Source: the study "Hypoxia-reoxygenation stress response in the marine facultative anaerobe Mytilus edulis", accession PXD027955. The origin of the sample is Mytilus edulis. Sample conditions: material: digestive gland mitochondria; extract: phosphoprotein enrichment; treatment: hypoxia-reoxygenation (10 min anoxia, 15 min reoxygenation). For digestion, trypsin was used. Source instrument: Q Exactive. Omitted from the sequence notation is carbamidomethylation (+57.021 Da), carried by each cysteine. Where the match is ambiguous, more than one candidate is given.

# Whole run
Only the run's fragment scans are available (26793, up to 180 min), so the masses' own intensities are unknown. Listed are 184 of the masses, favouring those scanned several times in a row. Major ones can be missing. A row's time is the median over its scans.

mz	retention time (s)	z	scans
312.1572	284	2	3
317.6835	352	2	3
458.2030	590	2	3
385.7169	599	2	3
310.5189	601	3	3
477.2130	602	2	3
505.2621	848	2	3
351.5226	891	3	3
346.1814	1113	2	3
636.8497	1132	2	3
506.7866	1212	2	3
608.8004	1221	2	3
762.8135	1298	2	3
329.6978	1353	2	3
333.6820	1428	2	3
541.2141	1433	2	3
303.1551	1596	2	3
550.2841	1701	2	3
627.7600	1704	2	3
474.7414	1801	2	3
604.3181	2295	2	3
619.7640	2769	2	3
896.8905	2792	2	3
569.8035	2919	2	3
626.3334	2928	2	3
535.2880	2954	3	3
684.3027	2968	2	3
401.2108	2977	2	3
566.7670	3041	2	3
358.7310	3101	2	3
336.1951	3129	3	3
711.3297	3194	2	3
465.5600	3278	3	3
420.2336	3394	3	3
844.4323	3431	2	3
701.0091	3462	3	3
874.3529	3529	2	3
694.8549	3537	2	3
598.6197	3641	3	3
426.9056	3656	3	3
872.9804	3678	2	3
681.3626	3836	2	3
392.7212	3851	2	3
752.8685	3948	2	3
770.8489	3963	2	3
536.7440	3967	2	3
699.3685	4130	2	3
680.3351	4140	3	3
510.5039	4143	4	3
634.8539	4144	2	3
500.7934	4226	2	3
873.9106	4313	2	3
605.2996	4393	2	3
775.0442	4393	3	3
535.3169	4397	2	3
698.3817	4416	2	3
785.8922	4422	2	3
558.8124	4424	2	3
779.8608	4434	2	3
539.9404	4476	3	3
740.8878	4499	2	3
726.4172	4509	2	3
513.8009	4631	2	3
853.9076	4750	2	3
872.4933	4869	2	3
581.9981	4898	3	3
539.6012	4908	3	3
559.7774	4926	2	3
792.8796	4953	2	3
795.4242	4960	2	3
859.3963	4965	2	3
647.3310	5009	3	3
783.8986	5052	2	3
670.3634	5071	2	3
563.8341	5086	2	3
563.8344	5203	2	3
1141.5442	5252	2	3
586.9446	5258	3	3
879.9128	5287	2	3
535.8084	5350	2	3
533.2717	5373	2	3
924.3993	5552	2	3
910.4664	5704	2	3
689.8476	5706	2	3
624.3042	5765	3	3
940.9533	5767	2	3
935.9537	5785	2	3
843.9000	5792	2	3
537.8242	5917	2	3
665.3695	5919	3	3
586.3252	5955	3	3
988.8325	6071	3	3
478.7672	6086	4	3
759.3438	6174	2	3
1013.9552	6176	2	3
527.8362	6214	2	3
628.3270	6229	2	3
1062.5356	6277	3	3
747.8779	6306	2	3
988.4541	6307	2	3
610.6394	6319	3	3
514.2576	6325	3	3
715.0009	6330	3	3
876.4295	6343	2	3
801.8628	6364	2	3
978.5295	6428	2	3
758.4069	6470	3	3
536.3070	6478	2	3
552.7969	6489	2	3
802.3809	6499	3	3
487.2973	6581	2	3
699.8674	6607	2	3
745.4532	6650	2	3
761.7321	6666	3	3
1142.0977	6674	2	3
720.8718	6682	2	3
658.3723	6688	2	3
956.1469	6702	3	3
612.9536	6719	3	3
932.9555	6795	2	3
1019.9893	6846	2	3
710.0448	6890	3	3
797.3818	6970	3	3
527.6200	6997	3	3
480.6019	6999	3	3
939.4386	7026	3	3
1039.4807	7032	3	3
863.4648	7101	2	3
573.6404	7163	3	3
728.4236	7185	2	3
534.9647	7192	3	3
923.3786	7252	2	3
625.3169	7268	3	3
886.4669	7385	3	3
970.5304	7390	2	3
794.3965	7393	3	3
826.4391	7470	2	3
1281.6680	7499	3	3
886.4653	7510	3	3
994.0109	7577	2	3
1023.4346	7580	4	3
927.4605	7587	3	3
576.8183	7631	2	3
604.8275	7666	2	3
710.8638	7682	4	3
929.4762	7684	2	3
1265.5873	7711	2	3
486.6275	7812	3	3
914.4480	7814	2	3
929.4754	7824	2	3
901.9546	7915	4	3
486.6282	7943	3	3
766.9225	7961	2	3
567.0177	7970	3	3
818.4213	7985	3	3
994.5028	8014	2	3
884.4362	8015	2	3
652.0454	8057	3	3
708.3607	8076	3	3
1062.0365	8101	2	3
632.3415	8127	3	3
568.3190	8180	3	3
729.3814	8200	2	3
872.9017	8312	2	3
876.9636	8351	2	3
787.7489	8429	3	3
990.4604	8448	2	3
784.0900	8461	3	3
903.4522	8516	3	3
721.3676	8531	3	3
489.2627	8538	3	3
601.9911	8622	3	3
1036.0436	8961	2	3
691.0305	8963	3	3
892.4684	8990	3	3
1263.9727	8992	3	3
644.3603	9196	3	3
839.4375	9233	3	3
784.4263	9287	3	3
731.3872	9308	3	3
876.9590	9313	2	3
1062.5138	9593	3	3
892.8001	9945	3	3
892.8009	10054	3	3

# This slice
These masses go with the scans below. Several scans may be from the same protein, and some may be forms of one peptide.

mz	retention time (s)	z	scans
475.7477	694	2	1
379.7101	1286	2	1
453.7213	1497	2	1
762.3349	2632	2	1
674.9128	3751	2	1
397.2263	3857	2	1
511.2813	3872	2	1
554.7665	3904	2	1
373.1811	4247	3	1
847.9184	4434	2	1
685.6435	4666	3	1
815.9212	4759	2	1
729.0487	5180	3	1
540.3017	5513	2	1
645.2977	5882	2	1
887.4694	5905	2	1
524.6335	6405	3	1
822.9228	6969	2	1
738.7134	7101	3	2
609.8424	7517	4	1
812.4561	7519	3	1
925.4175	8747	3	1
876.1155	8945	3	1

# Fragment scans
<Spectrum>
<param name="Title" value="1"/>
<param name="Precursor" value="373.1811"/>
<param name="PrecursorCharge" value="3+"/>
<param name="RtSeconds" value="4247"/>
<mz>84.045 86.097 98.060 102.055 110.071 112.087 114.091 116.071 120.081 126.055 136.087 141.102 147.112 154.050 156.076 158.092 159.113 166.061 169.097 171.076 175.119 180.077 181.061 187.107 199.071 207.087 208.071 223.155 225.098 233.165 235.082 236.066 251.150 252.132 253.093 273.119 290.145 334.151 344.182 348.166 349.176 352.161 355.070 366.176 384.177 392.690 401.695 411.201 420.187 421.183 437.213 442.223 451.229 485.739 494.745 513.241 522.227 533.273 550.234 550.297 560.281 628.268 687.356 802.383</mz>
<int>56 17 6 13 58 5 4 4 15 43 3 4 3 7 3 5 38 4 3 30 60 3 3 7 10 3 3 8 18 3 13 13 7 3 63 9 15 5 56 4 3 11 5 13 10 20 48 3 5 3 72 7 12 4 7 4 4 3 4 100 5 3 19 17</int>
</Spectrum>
Annotated peaks: 175.119 [y1+], 290.145 [y2+], 437.213 [y3+], 550.297 [y4+], 687.356 [y5+], 344.182 [y5++], 802.383 [y6+], 401.695 [y6++], 451.229 [y7++], 494.745 [y8++], 158.092 [y1-NH3+], 273.119 [y2-NH3+], 420.187 [y3-NH3+], 533.273 [y4-NH3+], 392.690 [y6-H2O++], 442.223 [y7-H2O++], 485.739 [y8-H2O++], 199.071 [b2-H2O+], 102.055 [a1+], 159.113 [int SV-CO], 169.097 [int SV-H2O], 187.107 [int SV], 223.155 [int HL-CO], 225.098 [int DH-CO], 251.150 [int HL], 253.093 [int DH], 352.161 [int VDH], 366.176 [int DHL], 513.241 [int DHLF], 84.045 [immonium E-H2O], 86.097 [immonium L/I], 110.071 [immonium H], 112.087 [immonium R-NH3], 120.081 [immonium F]
Peptide matches: {"ESVDHLFDR": "99%"}
Protein: Synaptic vesicle membrane protein VAT-1,Synaptic vesicle membrane protein VAT-1 homolog-like,Synaptic vesicle membrane protein VAT-1 homolog (MEDL_63081, A0A8S3VCN7)

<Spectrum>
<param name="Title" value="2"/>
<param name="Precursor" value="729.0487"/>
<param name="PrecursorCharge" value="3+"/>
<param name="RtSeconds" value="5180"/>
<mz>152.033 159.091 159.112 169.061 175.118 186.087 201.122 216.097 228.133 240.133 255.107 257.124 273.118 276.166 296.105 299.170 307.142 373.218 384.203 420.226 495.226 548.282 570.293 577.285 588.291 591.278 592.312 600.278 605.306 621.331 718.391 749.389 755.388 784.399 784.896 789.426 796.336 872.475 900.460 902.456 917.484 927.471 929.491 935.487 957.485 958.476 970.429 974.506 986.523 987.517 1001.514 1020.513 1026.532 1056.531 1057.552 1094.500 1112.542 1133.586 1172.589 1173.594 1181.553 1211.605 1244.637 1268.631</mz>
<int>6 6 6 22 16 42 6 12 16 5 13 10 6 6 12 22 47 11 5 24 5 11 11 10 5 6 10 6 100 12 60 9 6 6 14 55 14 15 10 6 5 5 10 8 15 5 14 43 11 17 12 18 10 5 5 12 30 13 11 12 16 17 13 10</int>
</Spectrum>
Annotated peaks: 307.142 [y2+], 420.226 [y3+], 548.282 [y4+], 605.306 [y5+], 718.391 [y6+], 789.426 [y7+], 917.484 [y8+], 974.506 [y9+], 1244.637 [y13+], 784.399 [y16++], 186.087 [b2+], 273.118 [b3+], 755.388 [b7+], 1112.542 [b12+], 1211.605 [b13+], 1268.631 [b14+], 900.460 [y8-NH3+], 957.485 [y9-NH3+], 169.061 [b2-NH3+], 255.107 [b3-H2O+], 216.097 [int QS], 257.124 [int GQA], 299.170 [int LGQ], 384.203 [int FVH]
Peptide matches: {"GQSVFVHSVGGGVGQALGQLCK": "90%"}
Protein: Synaptic vesicle membrane protein VAT-1,Synaptic vesicle membrane protein VAT-1 homolog-like,Synaptic vesicle membrane protein VAT-1 homolog (MEDL_63081, A0A8S3VCN7)

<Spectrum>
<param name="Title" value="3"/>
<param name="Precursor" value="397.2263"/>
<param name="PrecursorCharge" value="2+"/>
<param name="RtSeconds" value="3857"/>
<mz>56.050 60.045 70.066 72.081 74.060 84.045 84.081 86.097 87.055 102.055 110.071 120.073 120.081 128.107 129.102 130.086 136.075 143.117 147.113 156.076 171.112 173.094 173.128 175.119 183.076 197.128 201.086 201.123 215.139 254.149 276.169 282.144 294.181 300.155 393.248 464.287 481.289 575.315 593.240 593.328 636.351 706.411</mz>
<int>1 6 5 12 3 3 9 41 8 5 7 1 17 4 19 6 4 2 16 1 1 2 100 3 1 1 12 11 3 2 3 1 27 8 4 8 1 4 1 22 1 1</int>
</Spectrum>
Annotated peaks: 147.113 [y1+], 294.181 [y2+], 393.248 [y3+], 464.287 [y4+], 593.328 [y5+], 706.411 [y6+], 201.123 [b2+], 129.102 [y1-H2O+], 130.086 [y1-NH3+], 276.169 [y2-H2O+], 575.315 [y5-H2O+], 60.045 [a1+], 173.128 [a2+], 143.117 [int AV-CO], 171.112 [int AV], 173.094 [int EA-CO], 183.076 [int EA-H2O], 201.086 [int EA], 282.144 [int EAV-H2O], 300.155 [int EAV], 72.081 [immonium V], 84.045 [immonium E-H2O], 84.081 [immonium K-NH3], 86.097 [immonium L/I], 102.055 [immonium E], 120.081 [immonium F]
Peptide matches: {"SLEAVFK": "95%"}
Protein: NCKAP1 (MEDL_45277, A0A8S3TV25)

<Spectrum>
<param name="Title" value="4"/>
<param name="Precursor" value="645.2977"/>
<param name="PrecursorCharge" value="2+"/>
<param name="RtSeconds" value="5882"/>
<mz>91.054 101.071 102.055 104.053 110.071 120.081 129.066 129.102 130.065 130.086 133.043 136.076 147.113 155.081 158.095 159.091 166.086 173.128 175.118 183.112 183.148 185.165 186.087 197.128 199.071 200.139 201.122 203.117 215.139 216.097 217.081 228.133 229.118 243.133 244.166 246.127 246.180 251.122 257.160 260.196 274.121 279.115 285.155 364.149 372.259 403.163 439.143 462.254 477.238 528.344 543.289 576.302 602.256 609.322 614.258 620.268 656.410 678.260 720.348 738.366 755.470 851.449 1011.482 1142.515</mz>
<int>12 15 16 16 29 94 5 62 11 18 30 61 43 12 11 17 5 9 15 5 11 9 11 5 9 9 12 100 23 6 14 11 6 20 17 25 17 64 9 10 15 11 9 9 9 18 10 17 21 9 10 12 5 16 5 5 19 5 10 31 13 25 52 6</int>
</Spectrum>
Annotated peaks: 147.113 [y1+], 246.180 [y2+], 462.254 [y4+], 609.322 [y5+], 738.366 [y6+], 851.449 [y7+], 1011.482 [y8+], 1142.515 [y9+], 279.115 [b2+], 439.143 [b3+], 129.102 [y1-H2O+], 130.086 [y1-NH3+], 720.348 [y6-H2O+], 251.122 [a2+], 364.149 [int EFS], 403.163 [int CLE], 102.055 [immonium E], 104.053 [immonium M], 120.081 [immonium F], 133.043 [immonium C(cam)]
Peptide matches: {"FMCLEFSEVK": "99%"}
Protein: 2-methoxy-6-polyprenyl-1,4-benzoquinol methylase, mitochondrial (MEDL_4631, A0A8S3PZL6)

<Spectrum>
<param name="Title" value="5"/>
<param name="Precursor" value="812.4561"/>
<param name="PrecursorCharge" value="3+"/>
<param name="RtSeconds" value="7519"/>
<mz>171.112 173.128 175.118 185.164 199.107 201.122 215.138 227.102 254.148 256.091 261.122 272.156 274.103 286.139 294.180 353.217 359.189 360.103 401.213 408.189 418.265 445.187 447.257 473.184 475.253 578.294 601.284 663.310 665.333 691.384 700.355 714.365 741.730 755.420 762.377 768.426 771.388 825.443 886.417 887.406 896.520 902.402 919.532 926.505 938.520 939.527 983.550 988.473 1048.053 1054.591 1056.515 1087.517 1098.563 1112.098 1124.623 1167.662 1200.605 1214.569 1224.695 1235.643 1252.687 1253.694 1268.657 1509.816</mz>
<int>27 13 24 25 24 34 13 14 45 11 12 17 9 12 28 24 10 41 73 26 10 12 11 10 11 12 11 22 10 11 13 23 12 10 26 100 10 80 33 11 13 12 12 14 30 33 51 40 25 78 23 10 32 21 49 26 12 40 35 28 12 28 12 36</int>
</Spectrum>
Annotated peaks: 294.180 [y2+], 768.426 [y6+], 896.520 [y7+], 1054.591 [y9+], 1167.662 [y10+], 1224.695 [y11+], 1509.816 [y14+], 755.420 [y14++], 1048.053 [y19++], 1112.098 [y20++], 741.730 [y20+++], 700.355 [b6+], 926.505 [b8+], 983.550 [b9+], 1098.563 [b10+], 1268.657 [b12+], 691.384 [b13++], 825.443 [b16-H2O++], 185.164 [a2+], 286.139 [int LGD], 360.103 [int DED], 473.184 [int DEDI], 475.253 [int PTLY]
Peptide matches: {"VLKDEDILGDLGLASKPTLYFK": "99%"}
Protein: very-long-chain enoyl-CoA reductase (MEDL_17053, A0A8S3R6L9)

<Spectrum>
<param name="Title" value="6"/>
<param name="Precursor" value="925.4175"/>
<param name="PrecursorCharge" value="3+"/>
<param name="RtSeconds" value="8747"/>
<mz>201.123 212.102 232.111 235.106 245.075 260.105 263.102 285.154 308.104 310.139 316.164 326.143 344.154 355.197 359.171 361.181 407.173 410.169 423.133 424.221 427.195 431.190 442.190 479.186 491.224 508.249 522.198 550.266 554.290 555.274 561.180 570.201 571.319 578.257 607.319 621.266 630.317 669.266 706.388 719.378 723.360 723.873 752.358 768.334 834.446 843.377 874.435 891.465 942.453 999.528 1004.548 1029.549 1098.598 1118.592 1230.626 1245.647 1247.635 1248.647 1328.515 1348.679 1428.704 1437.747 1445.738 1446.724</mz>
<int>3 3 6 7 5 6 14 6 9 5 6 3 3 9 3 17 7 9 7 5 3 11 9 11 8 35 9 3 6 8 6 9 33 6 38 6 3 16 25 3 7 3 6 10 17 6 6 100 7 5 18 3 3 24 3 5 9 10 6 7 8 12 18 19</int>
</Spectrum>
Annotated peaks: 361.181 [y3+], 508.249 [y4+], 607.319 [y5+], 706.388 [y6+], 834.446 [y7+], 891.465 [y8+], 1004.548 [y9+], 1118.592 [y10+], 1247.635 [y11+], 1348.679 [y12+], 1445.738 [y13+], 723.360 [y13++], 263.102 [b2+], 410.169 [b3+], 570.201 [b4+], 669.266 [b5+], 768.334 [b6+], 1328.515 [b11+], 344.154 [y3-NH3+], 491.224 [y4-NH3+], 874.435 [y8-NH3+], 1428.704 [y13-NH3+], 235.106 [a2+], 232.111 [int CV-CO], 245.075 [int DE], 260.105 [int CV], 285.154 [int NLG], 308.104 [int FC], 359.171 [int CVV], 407.173 [int FCV], 423.133 [int DFC], 442.190 [int PTEN], 522.198 [int DFCV], 555.274 [int PTENL], 1248.647 [y11+ iso1]
Peptide matches: {"FDFCVVDEDNSPTENLGQVVFGER as its M+1 isotope": "95%"}
Protein: Transmembrane 9 superfamily member (MEDL_65422, A0A8S3V8G7)

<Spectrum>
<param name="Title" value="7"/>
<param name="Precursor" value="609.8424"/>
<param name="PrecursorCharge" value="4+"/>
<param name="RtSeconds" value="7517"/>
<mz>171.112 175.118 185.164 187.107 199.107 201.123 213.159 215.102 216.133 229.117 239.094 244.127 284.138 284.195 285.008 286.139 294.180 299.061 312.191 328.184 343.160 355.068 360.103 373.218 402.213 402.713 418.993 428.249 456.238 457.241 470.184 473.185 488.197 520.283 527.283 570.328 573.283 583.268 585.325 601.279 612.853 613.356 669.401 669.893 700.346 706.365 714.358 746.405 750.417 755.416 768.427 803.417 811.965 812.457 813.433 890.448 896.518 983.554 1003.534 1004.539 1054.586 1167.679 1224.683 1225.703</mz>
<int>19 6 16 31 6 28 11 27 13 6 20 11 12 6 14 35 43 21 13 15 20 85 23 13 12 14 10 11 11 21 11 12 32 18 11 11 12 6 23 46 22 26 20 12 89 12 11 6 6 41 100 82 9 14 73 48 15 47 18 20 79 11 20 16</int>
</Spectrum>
Annotated peaks: 294.180 [y2+], 457.241 [y3+], 570.328 [y4+], 768.427 [y6+], 896.518 [y7+], 1054.586 [y9+], 1167.679 [y10+], 1224.683 [y11+], 612.853 [y11++], 669.401 [y12++], 755.416 [y14++], 811.965 [y15++], 213.159 [b2+], 585.325 [b5+], 700.346 [b6+], 813.433 [b7+], 983.554 [b9+], 750.417 [y6-H2O+], 746.405 [y14-H2O++], 185.164 [a2+], 171.112 [int LG], 199.107 [int PT], 201.123 [int DI-CO], 216.133 [int SK], 229.117 [int DI], 244.127 [int KD], 284.195 [int ILG], 286.139 [int LGD], 312.191 [int PTL], 343.160 [int GDLG], 360.103 [int DED], 473.185 [int DEDI], 488.197 [int KDED], 613.356 [y11++ iso1]
Peptide matches: {"VLKDEDILGDLGLASKPTLYFK as its M+1 isotope": "99%"}
Protein: very-long-chain enoyl-CoA reductase (MEDL_17053, A0A8S3R6L9)

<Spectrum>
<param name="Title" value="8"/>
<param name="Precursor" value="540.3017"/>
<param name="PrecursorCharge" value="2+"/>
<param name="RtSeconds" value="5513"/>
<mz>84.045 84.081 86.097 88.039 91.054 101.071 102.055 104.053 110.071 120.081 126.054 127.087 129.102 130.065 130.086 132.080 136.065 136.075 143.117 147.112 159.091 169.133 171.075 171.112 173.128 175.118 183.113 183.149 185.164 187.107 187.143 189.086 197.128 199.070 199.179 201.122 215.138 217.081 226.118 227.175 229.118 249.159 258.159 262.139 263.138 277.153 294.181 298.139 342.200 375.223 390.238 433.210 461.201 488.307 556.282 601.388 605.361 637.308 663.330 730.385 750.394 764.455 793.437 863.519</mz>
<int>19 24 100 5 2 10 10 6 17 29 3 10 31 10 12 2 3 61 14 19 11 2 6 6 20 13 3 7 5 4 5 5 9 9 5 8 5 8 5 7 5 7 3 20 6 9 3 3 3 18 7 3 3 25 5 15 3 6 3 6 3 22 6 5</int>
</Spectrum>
Annotated peaks: 147.112 [y1+], 262.139 [y2+], 375.223 [y3+], 488.307 [y4+], 601.388 [y5+], 764.455 [y6+], 863.519 [y7+], 217.081 [b2+], 129.102 [y1-H2O+], 130.086 [y1-NH3+], 199.070 [b2-H2O+], 298.139 [b3-H2O+], 461.201 [b4-H2O+], 102.055 [a1+], 189.086 [a2+], 187.107 [int SV], 199.179 [int IL-CO], 201.122 [int LD-CO], 227.175 [int IL], 229.118 [int LD], 249.159 [int YI-CO], 263.138 [int VY], 277.153 [int YI], 342.200 [int LLD], 390.238 [int YIL], 84.045 [immonium E-H2O], 84.081 [immonium K-NH3], 86.097 [immonium L/I], 88.039 [immonium D], 136.075 [immonium Y]
Peptide matches: {"ESVYILLDK": "99%"}
Protein: NCKAP1 (MEDL_45277, A0A8S3TV25)

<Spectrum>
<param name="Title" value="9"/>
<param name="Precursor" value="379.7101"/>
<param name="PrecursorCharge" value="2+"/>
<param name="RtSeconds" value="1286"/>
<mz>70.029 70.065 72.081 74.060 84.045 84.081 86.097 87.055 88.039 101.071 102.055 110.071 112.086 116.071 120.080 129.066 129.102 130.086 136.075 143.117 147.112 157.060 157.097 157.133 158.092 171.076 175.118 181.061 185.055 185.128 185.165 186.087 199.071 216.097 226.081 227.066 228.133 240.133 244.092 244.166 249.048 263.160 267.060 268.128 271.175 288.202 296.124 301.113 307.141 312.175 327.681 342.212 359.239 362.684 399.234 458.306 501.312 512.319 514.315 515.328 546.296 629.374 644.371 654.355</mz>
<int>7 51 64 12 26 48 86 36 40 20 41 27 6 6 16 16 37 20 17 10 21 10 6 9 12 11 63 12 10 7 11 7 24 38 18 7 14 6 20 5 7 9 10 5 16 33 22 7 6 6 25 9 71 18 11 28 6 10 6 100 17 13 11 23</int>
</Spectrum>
Annotated peaks: 175.118 [y1+], 288.202 [y2+], 359.239 [y3+], 458.306 [y4+], 515.328 [y5+], 644.371 [y6+], 244.092 [b2+], 301.113 [b3+], 158.092 [y1-NH3+], 271.175 [y2-NH3+], 342.212 [y3-NH3+], 226.081 [b2-H2O+], 227.066 [b2-NH3+], 87.055 [a1+], 216.097 [a2+], 129.102 [int GV-CO], 157.097 [int GV], 157.133 [int AI-CO], 185.128 [int AI], 228.133 [int GVA], 72.081 [immonium V], 84.045 [immonium E-H2O], 86.097 [immonium L/I], 102.055 [immonium E], 112.086 [immonium R-NH3]
Peptide matches: {"NEGVAIR": "99%"}
Protein: RP-S7 (MEDL_6582, A0A8S3QBM3)

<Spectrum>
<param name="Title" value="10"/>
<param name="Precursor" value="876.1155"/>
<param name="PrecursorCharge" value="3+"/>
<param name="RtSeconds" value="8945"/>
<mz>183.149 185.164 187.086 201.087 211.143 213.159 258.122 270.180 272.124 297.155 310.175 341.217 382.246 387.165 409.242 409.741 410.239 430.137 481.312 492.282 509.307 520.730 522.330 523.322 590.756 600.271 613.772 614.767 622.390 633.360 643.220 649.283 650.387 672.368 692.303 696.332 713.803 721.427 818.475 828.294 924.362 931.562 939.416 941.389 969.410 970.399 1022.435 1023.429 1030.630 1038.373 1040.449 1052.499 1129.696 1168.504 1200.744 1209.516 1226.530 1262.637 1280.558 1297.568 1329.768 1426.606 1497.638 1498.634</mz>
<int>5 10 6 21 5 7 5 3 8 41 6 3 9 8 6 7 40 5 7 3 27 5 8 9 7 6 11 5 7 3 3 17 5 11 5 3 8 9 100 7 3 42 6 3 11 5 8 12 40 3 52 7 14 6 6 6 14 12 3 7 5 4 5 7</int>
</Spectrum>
Annotated peaks: 310.175 [y2+], 409.242 [y3+], 522.330 [y4+], 650.387 [y5+], 721.427 [y6+], 818.475 [y7+], 409.741 [y7++], 931.562 [y8+], 1030.630 [y9+], 1129.696 [y10+], 1200.744 [y11+], 1329.768 [y12+], 213.159 [b2+], 270.180 [b3+], 692.303 [b6+], 969.410 [b8+], 1040.449 [b9+], 1226.530 [b10+], 1297.568 [b11+], 1426.606 [b12+], 1497.638 [b13+], 633.360 [y5-NH3+], 1022.435 [b9-H2O+], 1023.429 [b9-NH3+], 1209.516 [b10-NH3+], 185.164 [a2+], 183.149 [int LP-CO], 201.087 [int AE], 211.143 [int LP], 258.122 [int AW], 272.124 [int AEA], 297.155 [int PAQ], 341.217 [int QLV], 387.165 [int WAE], 410.239 [int LPAQ], 509.307 [int PAQLV], 672.368 [int PAQLVY], 1498.634 [b13+ iso1]
Peptide matches: {"VIGFCDYNAWAEAVVLPAQLVYK": "99%"}
Protein: Synaptic vesicle membrane protein VAT-1,Synaptic vesicle membrane protein VAT-1 homolog-like,Synaptic vesicle membrane protein VAT-1 homolog (MEDL_63081, A0A8S3VCN7)

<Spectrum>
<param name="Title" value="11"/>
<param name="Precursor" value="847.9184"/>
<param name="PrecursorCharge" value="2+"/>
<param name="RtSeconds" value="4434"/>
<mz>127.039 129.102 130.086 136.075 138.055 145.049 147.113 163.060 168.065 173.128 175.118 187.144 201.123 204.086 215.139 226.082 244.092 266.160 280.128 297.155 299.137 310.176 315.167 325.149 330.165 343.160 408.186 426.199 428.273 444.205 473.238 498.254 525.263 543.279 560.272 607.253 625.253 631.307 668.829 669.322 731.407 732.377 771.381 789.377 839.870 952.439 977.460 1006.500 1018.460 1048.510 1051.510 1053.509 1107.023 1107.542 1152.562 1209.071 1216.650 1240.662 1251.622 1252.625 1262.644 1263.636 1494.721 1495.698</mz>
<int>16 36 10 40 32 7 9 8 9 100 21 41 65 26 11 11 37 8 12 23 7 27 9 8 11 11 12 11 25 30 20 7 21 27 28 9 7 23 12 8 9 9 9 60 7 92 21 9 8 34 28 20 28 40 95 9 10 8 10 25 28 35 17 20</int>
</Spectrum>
Annotated peaks: 147.113 [y1+], 310.176 [y2+], 473.238 [y3+], 560.272 [y4+], 631.307 [y5+], 789.377 [y7+], 952.439 [y8+], 1051.510 [y9+], 1152.562 [y10+], 1251.622 [y11+], 1494.721 [y13+], 201.123 [b2+], 330.165 [b3+], 444.205 [b4+], 543.279 [b5+], 129.102 [y1-H2O+], 130.086 [y1-NH3+], 426.199 [b4-H2O+], 525.263 [b5-H2O+], 173.128 [a2+], 226.082 [int EN-H2O], 244.092 [int EN], 297.155 [int NVT-H2O], 315.167 [int NVT], 325.149 [int VEN-H2O], 343.160 [int VEN], 136.075 [immonium Y]
Peptide matches: {"TVENVTVYGTASYYK": "99%"}
Protein: Synaptic vesicle membrane protein VAT-1,Synaptic vesicle membrane protein VAT-1 homolog-like,Synaptic vesicle membrane protein VAT-1 homolog (MEDL_63081, A0A8S3VCN7)

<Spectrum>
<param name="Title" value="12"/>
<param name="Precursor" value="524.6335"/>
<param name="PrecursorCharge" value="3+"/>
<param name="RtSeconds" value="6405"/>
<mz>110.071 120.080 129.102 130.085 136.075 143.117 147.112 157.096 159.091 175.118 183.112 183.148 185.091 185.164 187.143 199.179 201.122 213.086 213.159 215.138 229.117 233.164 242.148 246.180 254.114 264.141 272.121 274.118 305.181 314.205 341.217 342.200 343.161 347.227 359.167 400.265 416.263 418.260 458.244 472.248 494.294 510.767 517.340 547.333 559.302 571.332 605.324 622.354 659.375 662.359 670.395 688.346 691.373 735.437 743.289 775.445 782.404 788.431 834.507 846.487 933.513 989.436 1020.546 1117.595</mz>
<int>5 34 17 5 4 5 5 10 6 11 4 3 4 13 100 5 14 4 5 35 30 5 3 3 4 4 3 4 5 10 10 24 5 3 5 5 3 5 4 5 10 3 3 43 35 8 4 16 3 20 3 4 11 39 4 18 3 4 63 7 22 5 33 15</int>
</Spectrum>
Annotated peaks: none made
Peptide matches: not identified
A peptide near this m/z would explain some peaks: TLVIQFTVK (2+, m/z 524.82): 147.112 [y1+], 215.138 [b2+], 246.180 [y2+], 314.205 [b3+], 347.227 [y3+], 494.294 [y4+], 622.354 [y5+], 735.437 [y6+], 834.507 [y7+]

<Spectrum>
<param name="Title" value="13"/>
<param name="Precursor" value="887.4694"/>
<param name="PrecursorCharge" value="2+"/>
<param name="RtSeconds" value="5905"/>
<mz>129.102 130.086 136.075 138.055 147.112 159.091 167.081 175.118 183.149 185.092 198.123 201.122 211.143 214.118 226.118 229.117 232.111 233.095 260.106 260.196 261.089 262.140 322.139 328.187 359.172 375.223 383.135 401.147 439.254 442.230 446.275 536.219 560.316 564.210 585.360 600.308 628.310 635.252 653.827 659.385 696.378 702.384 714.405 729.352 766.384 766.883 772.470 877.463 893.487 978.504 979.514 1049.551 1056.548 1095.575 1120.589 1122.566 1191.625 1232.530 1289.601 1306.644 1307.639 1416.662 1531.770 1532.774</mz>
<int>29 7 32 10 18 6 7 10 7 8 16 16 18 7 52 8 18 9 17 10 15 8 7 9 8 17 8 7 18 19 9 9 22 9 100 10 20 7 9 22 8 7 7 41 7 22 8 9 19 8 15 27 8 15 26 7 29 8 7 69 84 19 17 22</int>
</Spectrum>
Annotated peaks: 147.112 [y1+], 893.487 [y7+], 1306.644 [y11+], 653.827 [y11++], 1531.770 [y13+], 766.384 [y13++], 129.102 [y1-H2O+], 130.086 [y1-NH3+], 1289.601 [y11-NH3+], 766.883 [y13++ iso1], 1307.639 [y11+ iso1], 1532.774 [y13+ iso1]
Peptide matches: {"KIPQPDSNPFNQLFK as its M+1 isotope": "65%"}
Protein: very-long-chain enoyl-CoA reductase (MEDL_17053, A0A8S3R6L9), if the peptide is right

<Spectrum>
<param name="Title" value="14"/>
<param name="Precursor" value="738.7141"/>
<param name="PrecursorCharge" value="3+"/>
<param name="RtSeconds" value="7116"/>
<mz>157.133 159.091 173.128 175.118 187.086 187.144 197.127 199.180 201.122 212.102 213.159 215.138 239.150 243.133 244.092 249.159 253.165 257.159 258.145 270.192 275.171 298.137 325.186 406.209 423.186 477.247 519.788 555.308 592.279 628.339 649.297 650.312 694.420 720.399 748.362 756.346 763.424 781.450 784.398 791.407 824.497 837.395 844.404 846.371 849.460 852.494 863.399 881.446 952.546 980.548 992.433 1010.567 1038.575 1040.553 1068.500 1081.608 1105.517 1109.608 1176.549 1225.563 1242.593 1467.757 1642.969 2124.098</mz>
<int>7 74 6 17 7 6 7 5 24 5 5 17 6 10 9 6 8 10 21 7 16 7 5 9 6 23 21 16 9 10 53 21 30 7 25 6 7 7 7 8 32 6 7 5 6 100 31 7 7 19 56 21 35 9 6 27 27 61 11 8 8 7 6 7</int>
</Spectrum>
Annotated peaks: 275.171 [y2+], 406.209 [y3+], 477.247 [y4+], 592.279 [y5+], 649.297 [y6+], 748.362 [y7+], 863.399 [y8+], 992.433 [y9+], 1105.517 [y10+], 1176.549 [y11+], 270.192 [b2+], 694.420 [b6+], 781.450 [b7+], 852.494 [b8+], 1038.575 [b9+], 519.788 [b9++], 1109.608 [b10+], 555.308 [b10++], 257.159 [y2-H2O+], 258.145 [y2-NH3+], 846.371 [y8-NH3+], 253.165 [b2-NH3+], 175.118 [b3-H2O++], 824.497 [a8+], 1081.608 [a10+], 197.127 [int PV], 213.159 [int VI], 215.138 [int LE-CO], 243.133 [int LE], 244.092 [int GDA], 159.091 [immonium W]
Peptide matches: {"IRPVIDSAWALEDVGDAMQK": "99%"}
Protein: Synaptic vesicle membrane protein VAT-1,Synaptic vesicle membrane protein VAT-1 homolog-like,Synaptic vesicle membrane protein VAT-1 homolog (MEDL_63081, A0A8S3VCN7)

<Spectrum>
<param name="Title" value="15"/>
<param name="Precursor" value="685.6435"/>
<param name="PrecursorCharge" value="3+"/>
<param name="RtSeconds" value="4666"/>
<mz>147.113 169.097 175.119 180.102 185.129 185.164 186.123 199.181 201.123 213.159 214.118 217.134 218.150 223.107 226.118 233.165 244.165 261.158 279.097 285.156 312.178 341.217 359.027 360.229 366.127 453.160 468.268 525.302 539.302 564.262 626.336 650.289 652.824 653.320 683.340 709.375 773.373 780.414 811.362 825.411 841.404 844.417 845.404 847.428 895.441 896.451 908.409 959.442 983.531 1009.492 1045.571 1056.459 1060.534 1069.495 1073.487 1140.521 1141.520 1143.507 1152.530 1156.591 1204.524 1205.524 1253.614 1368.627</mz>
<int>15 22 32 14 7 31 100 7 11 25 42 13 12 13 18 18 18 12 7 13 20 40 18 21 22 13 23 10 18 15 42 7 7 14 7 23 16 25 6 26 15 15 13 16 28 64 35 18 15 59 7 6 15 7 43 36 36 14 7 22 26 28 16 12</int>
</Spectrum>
Annotated peaks: 175.119 [y1+], 312.178 [y2+], 468.268 [y4+], 539.302 [y5+], 626.336 [y6+], 773.373 [y7+], 844.417 [y8+], 959.442 [y9+], 1073.487 [y10+], 1204.524 [y11+], 214.118 [b2+], 285.156 [b3+], 709.375 [y7-CH4SO+], 780.414 [y8-CH4SO+], 895.441 [y9-CH4SO+], 1056.459 [y10-NH3+], 1140.521 [y11-CH4SO+], 1253.614 [y12-CH4SO+], 650.289 [y12-H2O++], 1368.627 [y13-CH4SO+], 186.123 [a2+], 366.127 [int SYD], 453.160 [int SSYD], 896.451 [y9-CH4SO+ iso1], 1141.520 [y11-CH4SO+ iso1], 1205.524 [y11+ iso1]
Peptide matches: {"NVASSYDLMNDAM[Oxidation]SAGVHR as its M+1 isotope": "99%"}
Protein: 2-methoxy-6-polyprenyl-1,4-benzoquinol methylase, mitochondrial (MEDL_4631, A0A8S3PZL6)

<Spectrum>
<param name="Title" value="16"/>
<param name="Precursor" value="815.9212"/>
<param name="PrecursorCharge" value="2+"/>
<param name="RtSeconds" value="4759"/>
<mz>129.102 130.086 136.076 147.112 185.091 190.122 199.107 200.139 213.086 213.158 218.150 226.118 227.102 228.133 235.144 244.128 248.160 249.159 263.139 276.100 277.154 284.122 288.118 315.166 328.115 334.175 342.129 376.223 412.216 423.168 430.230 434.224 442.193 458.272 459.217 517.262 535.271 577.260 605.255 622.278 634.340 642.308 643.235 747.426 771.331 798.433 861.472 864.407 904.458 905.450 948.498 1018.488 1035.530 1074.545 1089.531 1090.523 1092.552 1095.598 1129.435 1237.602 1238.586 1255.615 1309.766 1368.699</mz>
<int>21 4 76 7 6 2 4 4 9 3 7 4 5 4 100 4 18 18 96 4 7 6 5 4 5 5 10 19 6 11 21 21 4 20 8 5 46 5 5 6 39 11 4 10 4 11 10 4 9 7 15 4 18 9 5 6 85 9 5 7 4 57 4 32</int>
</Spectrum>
Annotated peaks: 147.112 [y1+], 248.160 [y2+], 434.224 [y4+], 535.271 [y5+], 634.340 [y6+], 747.426 [y7+], 861.472 [y8+], 948.498 [y9+], 1035.530 [y10+], 1092.552 [y11+], 1255.615 [y12+], 1368.699 [y13+], 263.139 [b2+], 376.223 [b3+], 129.102 [y1-H2O+], 130.086 [y1-NH3+], 517.262 [y5-H2O+], 1074.545 [y11-H2O+], 1238.586 [y12-NH3+], 1237.602 [b12-NH3+], 235.144 [a2+], 200.139 [int NI-CO], 213.158 [int VL], 228.133 [int NI], 249.159 [int LY-CO], 277.154 [int LY], 288.118 [int TGE], 315.166 [int SNI], 334.175 [int LYG], 136.076 [immonium Y]
Peptide matches: {"YVLYGSSNIVTGETK": "99%"}
Protein: Synaptic vesicle membrane protein VAT-1,Synaptic vesicle membrane protein VAT-1 homolog-like,Synaptic vesicle membrane protein VAT-1 homolog (MEDL_63081, A0A8S3VCN7)

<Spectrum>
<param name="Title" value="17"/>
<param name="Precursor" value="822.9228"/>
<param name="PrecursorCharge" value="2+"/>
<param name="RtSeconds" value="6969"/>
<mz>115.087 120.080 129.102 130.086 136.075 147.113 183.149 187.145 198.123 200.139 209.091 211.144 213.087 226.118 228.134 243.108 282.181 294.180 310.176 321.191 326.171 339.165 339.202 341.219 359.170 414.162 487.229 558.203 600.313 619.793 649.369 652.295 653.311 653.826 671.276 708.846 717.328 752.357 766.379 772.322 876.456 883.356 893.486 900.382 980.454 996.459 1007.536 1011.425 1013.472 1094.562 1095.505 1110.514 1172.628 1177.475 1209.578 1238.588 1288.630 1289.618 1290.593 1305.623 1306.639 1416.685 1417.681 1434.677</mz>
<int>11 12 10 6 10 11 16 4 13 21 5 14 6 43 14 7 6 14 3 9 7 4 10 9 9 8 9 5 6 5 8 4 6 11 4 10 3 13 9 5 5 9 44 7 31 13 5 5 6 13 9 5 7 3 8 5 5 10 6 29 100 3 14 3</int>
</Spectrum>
Annotated peaks: 147.113 [y1+], 294.180 [y2+], 649.369 [y5+], 893.486 [y7+], 1007.536 [y8+], 1094.562 [y9+], 1209.578 [y10+], 1306.639 [y11+], 653.826 [y11++], 766.379 [y13++], 211.144 [b2+], 339.202 [b3+], 752.357 [b7+], 1110.514 [b10+], 1238.588 [b11+], 129.102 [y1-H2O+], 130.086 [y1-NH3+], 876.456 [y7-NH3+], 1288.630 [y11-H2O+], 1289.618 [y11-NH3+], 1416.685 [y12-H2O+], 1417.681 [y12-NH3+], 708.846 [y12-H2O++], 321.191 [b3-H2O+], 183.149 [a2+], 198.123 [int PQ-CO], 213.087 [int PD], 226.118 [int PQ], 243.108 [int NQ], 359.170 [int NPF], 414.162 [int PDSN], 487.229 [int PFNQ], 600.313 [int PFNQL], 120.080 [immonium F]
Peptide matches: {"IPQPDSNPFNQLFK": "99%"}
Protein: very-long-chain enoyl-CoA reductase (MEDL_17053, A0A8S3R6L9)

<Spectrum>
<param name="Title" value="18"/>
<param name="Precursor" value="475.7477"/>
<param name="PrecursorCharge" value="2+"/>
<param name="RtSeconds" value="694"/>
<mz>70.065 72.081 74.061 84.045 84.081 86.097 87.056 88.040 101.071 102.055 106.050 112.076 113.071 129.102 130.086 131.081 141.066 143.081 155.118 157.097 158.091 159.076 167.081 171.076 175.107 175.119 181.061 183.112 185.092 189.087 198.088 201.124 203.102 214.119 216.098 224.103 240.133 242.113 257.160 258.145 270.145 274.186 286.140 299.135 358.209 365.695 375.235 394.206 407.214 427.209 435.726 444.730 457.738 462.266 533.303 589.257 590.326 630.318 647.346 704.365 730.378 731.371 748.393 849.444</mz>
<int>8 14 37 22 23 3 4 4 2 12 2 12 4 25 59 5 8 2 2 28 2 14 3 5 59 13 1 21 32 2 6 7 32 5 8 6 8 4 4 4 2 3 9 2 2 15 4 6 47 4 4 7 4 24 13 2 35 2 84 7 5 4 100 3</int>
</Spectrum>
Annotated peaks: 175.119 [y1+], 274.186 [y2+], 375.235 [y3+], 462.266 [y4+], 533.303 [y5+], 590.326 [y6+], 647.346 [y7+], 748.393 [y8+], 849.444 [y9+], 203.102 [b2+], 158.091 [y1-NH3+], 257.160 [y2-NH3+], 358.209 [y3-NH3+], 630.318 [y7-NH3+], 730.378 [y8-H2O+], 731.371 [y8-NH3+], 365.695 [y8-H2O++], 185.092 [b2-H2O+], 286.140 [b3-H2O+], 74.061 [a1+], 175.107 [a2+], 131.081 [int TG-CO], 141.066 [int TG-H2O], 159.076 [int TG], 171.076 [int ST-H2O], 183.112 [int TV-H2O], 189.087 [int ST], 198.088 [int TGG-H2O], 201.124 [int TV], 216.098 [int TGG], 72.081 [immonium V]
Peptide matches: {"TTTGGASTVR": "99%"}
Protein: Uncharacterized protein (MEDL_17939, A0A8S3R9C1)

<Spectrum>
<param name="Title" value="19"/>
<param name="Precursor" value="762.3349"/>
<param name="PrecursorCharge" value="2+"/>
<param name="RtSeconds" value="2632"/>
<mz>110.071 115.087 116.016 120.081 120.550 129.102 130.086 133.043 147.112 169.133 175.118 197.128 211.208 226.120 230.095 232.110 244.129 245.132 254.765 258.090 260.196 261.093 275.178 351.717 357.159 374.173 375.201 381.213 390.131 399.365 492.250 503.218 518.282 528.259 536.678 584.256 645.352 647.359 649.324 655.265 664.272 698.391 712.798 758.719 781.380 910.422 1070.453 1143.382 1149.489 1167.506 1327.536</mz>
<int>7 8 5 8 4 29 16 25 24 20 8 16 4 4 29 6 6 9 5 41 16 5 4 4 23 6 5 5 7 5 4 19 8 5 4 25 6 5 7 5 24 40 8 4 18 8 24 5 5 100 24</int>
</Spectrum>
Annotated peaks: 147.112 [y1+], 381.213 [y3+], 781.380 [y7+], 910.422 [y8+], 1070.453 [y9+], 1167.506 [y10+], 584.256 [y10++], 1327.536 [y11+], 664.272 [y11++], 712.798 [y12++], 197.128 [b2+], 357.159 [b3+], 129.102 [y1-H2O+], 130.086 [y1-NH3+], 1149.489 [y10-H2O+], 655.265 [y11-H2O++], 169.133 [a2+], 230.095 [int PC-CO], 258.090 [int PC], 120.081 [immonium F], 133.043 [immonium C(cam)]
Peptide matches: {"VPCPCEGNTQSFK": "99%"}
Protein: RP-S7 (MEDL_6582, A0A8S3QBM3)

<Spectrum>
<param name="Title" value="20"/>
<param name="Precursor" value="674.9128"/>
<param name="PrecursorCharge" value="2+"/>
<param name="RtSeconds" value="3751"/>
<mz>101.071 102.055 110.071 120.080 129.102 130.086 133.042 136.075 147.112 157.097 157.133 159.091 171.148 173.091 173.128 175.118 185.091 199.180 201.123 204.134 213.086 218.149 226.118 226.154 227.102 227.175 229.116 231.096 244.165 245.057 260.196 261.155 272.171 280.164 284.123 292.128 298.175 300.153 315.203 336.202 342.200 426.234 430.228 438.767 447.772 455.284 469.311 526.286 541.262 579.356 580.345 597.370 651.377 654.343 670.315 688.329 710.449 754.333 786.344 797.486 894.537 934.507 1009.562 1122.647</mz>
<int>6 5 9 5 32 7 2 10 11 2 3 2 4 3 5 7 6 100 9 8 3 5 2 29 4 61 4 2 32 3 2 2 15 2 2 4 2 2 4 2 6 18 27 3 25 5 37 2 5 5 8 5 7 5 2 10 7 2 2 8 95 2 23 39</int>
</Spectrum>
Annotated peaks: 147.112 [y1+], 244.165 [y2+], 469.311 [y4+], 597.370 [y5+], 710.449 [y6+], 797.486 [y7+], 894.537 [y8+], 447.772 [y8++], 1009.562 [y9+], 1122.647 [y10+], 227.175 [b2+], 455.284 [b4+], 129.102 [y1-H2O+], 130.086 [y1-NH3+], 226.154 [y2-H2O+], 580.345 [y5-NH3+], 438.767 [y8-H2O++], 199.180 [a2+], 157.097 [int PS-CO], 173.128 [int SL-CO], 185.091 [int PS], 201.123 [int SL], 213.086 [int DP], 226.118 [int QP], 229.116 [int LD], 280.164 [int PSL-H2O], 298.175 [int PSL], 342.200 [int ILD], 426.234 [int PSLQ], 651.377 [int PSLQPK], 101.071 [immonium Q]
Peptide matches: {"IILDPSLQPKPK": "99%"}
Protein: Synaptic vesicle membrane protein VAT-1,Synaptic vesicle membrane protein VAT-1 homolog-like,Synaptic vesicle membrane protein VAT-1 homolog (MEDL_63081, A0A8S3VCN7)

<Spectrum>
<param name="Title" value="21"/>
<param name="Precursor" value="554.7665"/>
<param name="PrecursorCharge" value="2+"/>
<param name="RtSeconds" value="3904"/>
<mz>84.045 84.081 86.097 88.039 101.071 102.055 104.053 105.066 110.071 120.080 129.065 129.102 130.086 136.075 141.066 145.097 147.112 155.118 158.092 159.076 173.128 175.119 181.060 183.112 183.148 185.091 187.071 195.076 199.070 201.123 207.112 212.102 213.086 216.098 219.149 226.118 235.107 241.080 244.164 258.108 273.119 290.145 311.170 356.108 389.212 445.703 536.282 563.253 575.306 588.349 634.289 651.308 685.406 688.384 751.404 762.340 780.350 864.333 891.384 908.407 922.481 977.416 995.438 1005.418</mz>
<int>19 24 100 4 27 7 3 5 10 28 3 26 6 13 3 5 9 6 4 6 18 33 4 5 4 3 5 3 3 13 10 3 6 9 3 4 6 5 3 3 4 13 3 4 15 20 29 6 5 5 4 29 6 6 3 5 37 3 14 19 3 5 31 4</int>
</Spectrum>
Annotated peaks: 175.119 [y1+], 290.145 [y2+], 389.212 [y3+], 536.282 [y4+], 651.308 [y5+], 780.350 [y6+], 908.407 [y7+], 995.438 [y8+], 201.123 [b2+], 158.092 [y1-NH3+], 273.119 [y2-NH3+], 762.340 [y6-H2O+], 891.384 [y7-NH3+], 445.703 [y7-H2O++], 183.112 [b2-H2O+], 311.170 [b3-H2O+], 173.128 [a2+], 216.098 [int SQ], 258.108 [int QE], 84.045 [immonium E-H2O], 86.097 [immonium L/I], 88.039 [immonium D], 101.071 [immonium Q], 102.055 [immonium E], 120.080 [immonium F]
Peptide matches: {"LSQEDFVDR": "99%"}
Protein: NCKAP1 (MEDL_45277, A0A8S3TV25)

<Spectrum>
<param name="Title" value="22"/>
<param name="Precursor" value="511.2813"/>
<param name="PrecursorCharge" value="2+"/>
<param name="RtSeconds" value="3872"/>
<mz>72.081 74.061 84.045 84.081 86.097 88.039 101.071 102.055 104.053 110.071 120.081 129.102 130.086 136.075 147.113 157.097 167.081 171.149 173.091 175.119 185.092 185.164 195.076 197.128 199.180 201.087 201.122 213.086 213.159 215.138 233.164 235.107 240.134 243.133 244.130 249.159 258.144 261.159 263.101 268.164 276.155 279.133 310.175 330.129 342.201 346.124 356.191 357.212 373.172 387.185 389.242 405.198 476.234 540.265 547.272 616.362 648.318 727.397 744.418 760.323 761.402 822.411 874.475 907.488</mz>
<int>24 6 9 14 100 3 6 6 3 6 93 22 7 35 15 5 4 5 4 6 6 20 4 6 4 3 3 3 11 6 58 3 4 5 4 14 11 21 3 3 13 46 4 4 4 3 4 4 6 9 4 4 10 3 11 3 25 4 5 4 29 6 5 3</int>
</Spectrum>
Annotated peaks: 147.113 [y1+], 276.155 [y2+], 405.198 [y3+], 476.234 [y4+], 547.272 [y5+], 648.318 [y6+], 761.402 [y7+], 261.159 [b2+], 129.102 [y1-H2O+], 130.086 [y1-NH3+], 258.144 [y2-H2O+], 387.185 [y3-H2O+], 233.164 [a2+], 173.091 [int TA], 197.128 [int IT-H2O], 201.087 [int AE], 215.138 [int IT], 244.130 [int TAA], 330.129 [int AEE], 357.212 [int ITAA], 373.172 [int TAAE], 74.061 [immonium T], 84.045 [immonium E-H2O], 84.081 [immonium K-NH3], 86.097 [immonium L/I], 102.055 [immonium E], 120.081 [immonium F]
Peptide matches: {"FLITAAEEK": "99%"}
Protein: RP-S7 (MEDL_6582, A0A8S3QBM3)

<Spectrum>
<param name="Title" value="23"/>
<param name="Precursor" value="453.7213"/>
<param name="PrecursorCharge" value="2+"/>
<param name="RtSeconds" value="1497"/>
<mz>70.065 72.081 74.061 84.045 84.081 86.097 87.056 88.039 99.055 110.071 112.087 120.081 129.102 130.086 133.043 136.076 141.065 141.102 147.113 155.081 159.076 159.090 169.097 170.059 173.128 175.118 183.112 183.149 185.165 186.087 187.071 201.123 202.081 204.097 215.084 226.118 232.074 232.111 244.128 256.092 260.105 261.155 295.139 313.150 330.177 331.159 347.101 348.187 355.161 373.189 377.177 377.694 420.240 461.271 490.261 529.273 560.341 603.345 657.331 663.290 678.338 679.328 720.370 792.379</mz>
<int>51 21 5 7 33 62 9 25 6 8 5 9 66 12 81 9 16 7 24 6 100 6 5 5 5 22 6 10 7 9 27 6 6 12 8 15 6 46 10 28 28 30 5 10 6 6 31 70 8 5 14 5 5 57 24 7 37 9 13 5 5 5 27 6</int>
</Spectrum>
Annotated peaks: 147.113 [y1+], 261.155 [y2+], 348.187 [y3+], 461.271 [y4+], 560.341 [y5+], 720.370 [y6+], 187.071 [b2+], 347.101 [b3+], 129.102 [y1-H2O+], 130.086 [y1-NH3+], 244.128 [y2-NH3+], 330.177 [y3-H2O+], 331.159 [y3-NH3+], 88.039 [a1+], 159.076 [a2+], 173.128 [int IS-CO], 183.112 [int IS-H2O], 201.123 [int IS], 202.081 [int SN], 232.074 [int AC], 232.111 [int CV-CO], 260.105 [int CV], 373.189 [int CVI], 72.081 [immonium V], 84.081 [immonium K-NH3], 86.097 [immonium L/I], 87.056 [immonium N], 133.043 [immonium C(cam)]
Peptide matches: {"DACVISNK": "99%"}
Protein: Transmembrane 9 superfamily member (MEDL_65422, A0A8S3V8G7)

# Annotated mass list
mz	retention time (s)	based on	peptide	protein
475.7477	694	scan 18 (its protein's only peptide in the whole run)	TTTGGASTVR	Uncharacterized protein (A0A8S3R9C1) (rests on one peptide)
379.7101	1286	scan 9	NEGVAIR	RP-S7 (A0A8S3QBM3)
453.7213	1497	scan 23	DACVISNK	Transmembrane 9 superfamily member (A0A8S3V8G7)
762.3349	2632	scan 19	VPCPCEGNTQSFK	RP-S7 (A0A8S3QBM3)
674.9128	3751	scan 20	IILDPSLQPKPK	Synaptic vesicle membrane protein VAT-1,Synaptic vesicle membrane protein VAT-1 homolog-like,Synaptic vesicle membrane protein VAT-1 homolog (A0A8S3VCN7)
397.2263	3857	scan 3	SLEAVFK	NCKAP1 (A0A8S3TV25)
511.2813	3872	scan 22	FLITAAEEK	RP-S7 (A0A8S3QBM3)
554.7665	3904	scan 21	LSQEDFVDR	NCKAP1 (A0A8S3TV25)
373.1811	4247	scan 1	ESVDHLFDR	Synaptic vesicle membrane protein VAT-1,Synaptic vesicle membrane protein VAT-1 homolog-like,Synaptic vesicle membrane protein VAT-1 homolog (A0A8S3VCN7)
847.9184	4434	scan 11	TVENVTVYGTASYYK	Synaptic vesicle membrane protein VAT-1,Synaptic vesicle membrane protein VAT-1 homolog-like,Synaptic vesicle membrane protein VAT-1 homolog (A0A8S3VCN7)
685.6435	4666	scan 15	NVASSYDLMNDAM[Oxidation]SAGVHR as its M+1 isotope	2-methoxy-6-polyprenyl-1,4-benzoquinol methylase, mitochondrial (A0A8S3PZL6)
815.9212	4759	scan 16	YVLYGSSNIVTGETK	Synaptic vesicle membrane protein VAT-1,Synaptic vesicle membrane protein VAT-1 homolog-like,Synaptic vesicle membrane protein VAT-1 homolog (A0A8S3VCN7)
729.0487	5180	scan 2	GQSVFVHSVGGGVGQALGQLCK	Synaptic vesicle membrane protein VAT-1,Synaptic vesicle membrane protein VAT-1 homolog-like,Synaptic vesicle membrane protein VAT-1 homolog (A0A8S3VCN7)
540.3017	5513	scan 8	ESVYILLDK	NCKAP1 (A0A8S3TV25)
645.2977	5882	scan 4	FMCLEFSEVK	2-methoxy-6-polyprenyl-1,4-benzoquinol methylase, mitochondrial (A0A8S3PZL6)
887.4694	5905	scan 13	KIPQPDSNPFNQLFK as its M+1 isotope (uncertain)	very-long-chain enoyl-CoA reductase (A0A8S3R6L9), if the peptide is right
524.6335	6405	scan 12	unknown	-
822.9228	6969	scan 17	IPQPDSNPFNQLFK	very-long-chain enoyl-CoA reductase (A0A8S3R6L9)
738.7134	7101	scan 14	IRPVIDSAWALEDVGDAMQK	Synaptic vesicle membrane protein VAT-1,Synaptic vesicle membrane protein VAT-1 homolog-like,Synaptic vesicle membrane protein VAT-1 homolog (A0A8S3VCN7)
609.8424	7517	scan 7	VLKDEDILGDLGLASKPTLYFK as its M+1 isotope	very-long-chain enoyl-CoA reductase (A0A8S3R6L9)
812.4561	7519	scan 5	VLKDEDILGDLGLASKPTLYFK	very-long-chain enoyl-CoA reductase (A0A8S3R6L9)
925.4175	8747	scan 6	FDFCVVDEDNSPTENLGQVVFGER as its M+1 isotope	Transmembrane 9 superfamily member (A0A8S3V8G7)
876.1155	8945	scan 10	VIGFCDYNAWAEAVVLPAQLVYK	Synaptic vesicle membrane protein VAT-1,Synaptic vesicle membrane protein VAT-1 homolog-like,Synaptic vesicle membrane protein VAT-1 homolog (A0A8S3VCN7)

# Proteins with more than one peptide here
- Scans 1, 2, 10, 11, 14, 16 and 20: 7 peptides of Synaptic vesicle membrane protein VAT-1,Synaptic vesicle membrane protein VAT-1 homolog-like,Synaptic vesicle membrane protein VAT-1 homolog (MEDL_63081, A0A8S3VCN7). These scans cover residues 41-63, 96-132, 138-146, 187-201, 262-281 and 291-302 of its 332 residues.
- Scans 3, 8 and 21: 3 peptides of NCKAP1 (MEDL_45277, A0A8S3TV25). These scans cover residues 51-57, 358-366 and 1248-1256 of its 1293 residues.
- Scans 4 and 15: 2 peptides of 2-methoxy-6-polyprenyl-1,4-benzoquinol methylase, mitochondrial (MEDL_4631, A0A8S3PZL6). These scans cover residues 59-77 and 236-245 of its 321 residues.
- Scans 5, 7 and 17: 2 peptides of very-long-chain enoyl-CoA reductase (MEDL_17053, A0A8S3R6L9). These scans cover residues 55-76 and 224-237 of its 304 residues. Scan 13 may belong here too.
- Scans 6 and 23: 2 peptides of Transmembrane 9 superfamily member (MEDL_65422, A0A8S3V8G7). These scans cover residues 52-75 and 163-170 of its 640 residues.
- Scans 9, 19 and 22: 3 peptides of RP-S7 (MEDL_6582, A0A8S3QBM3). These scans cover residues 158-170, 174-182 and 202-208 of its 230 residues.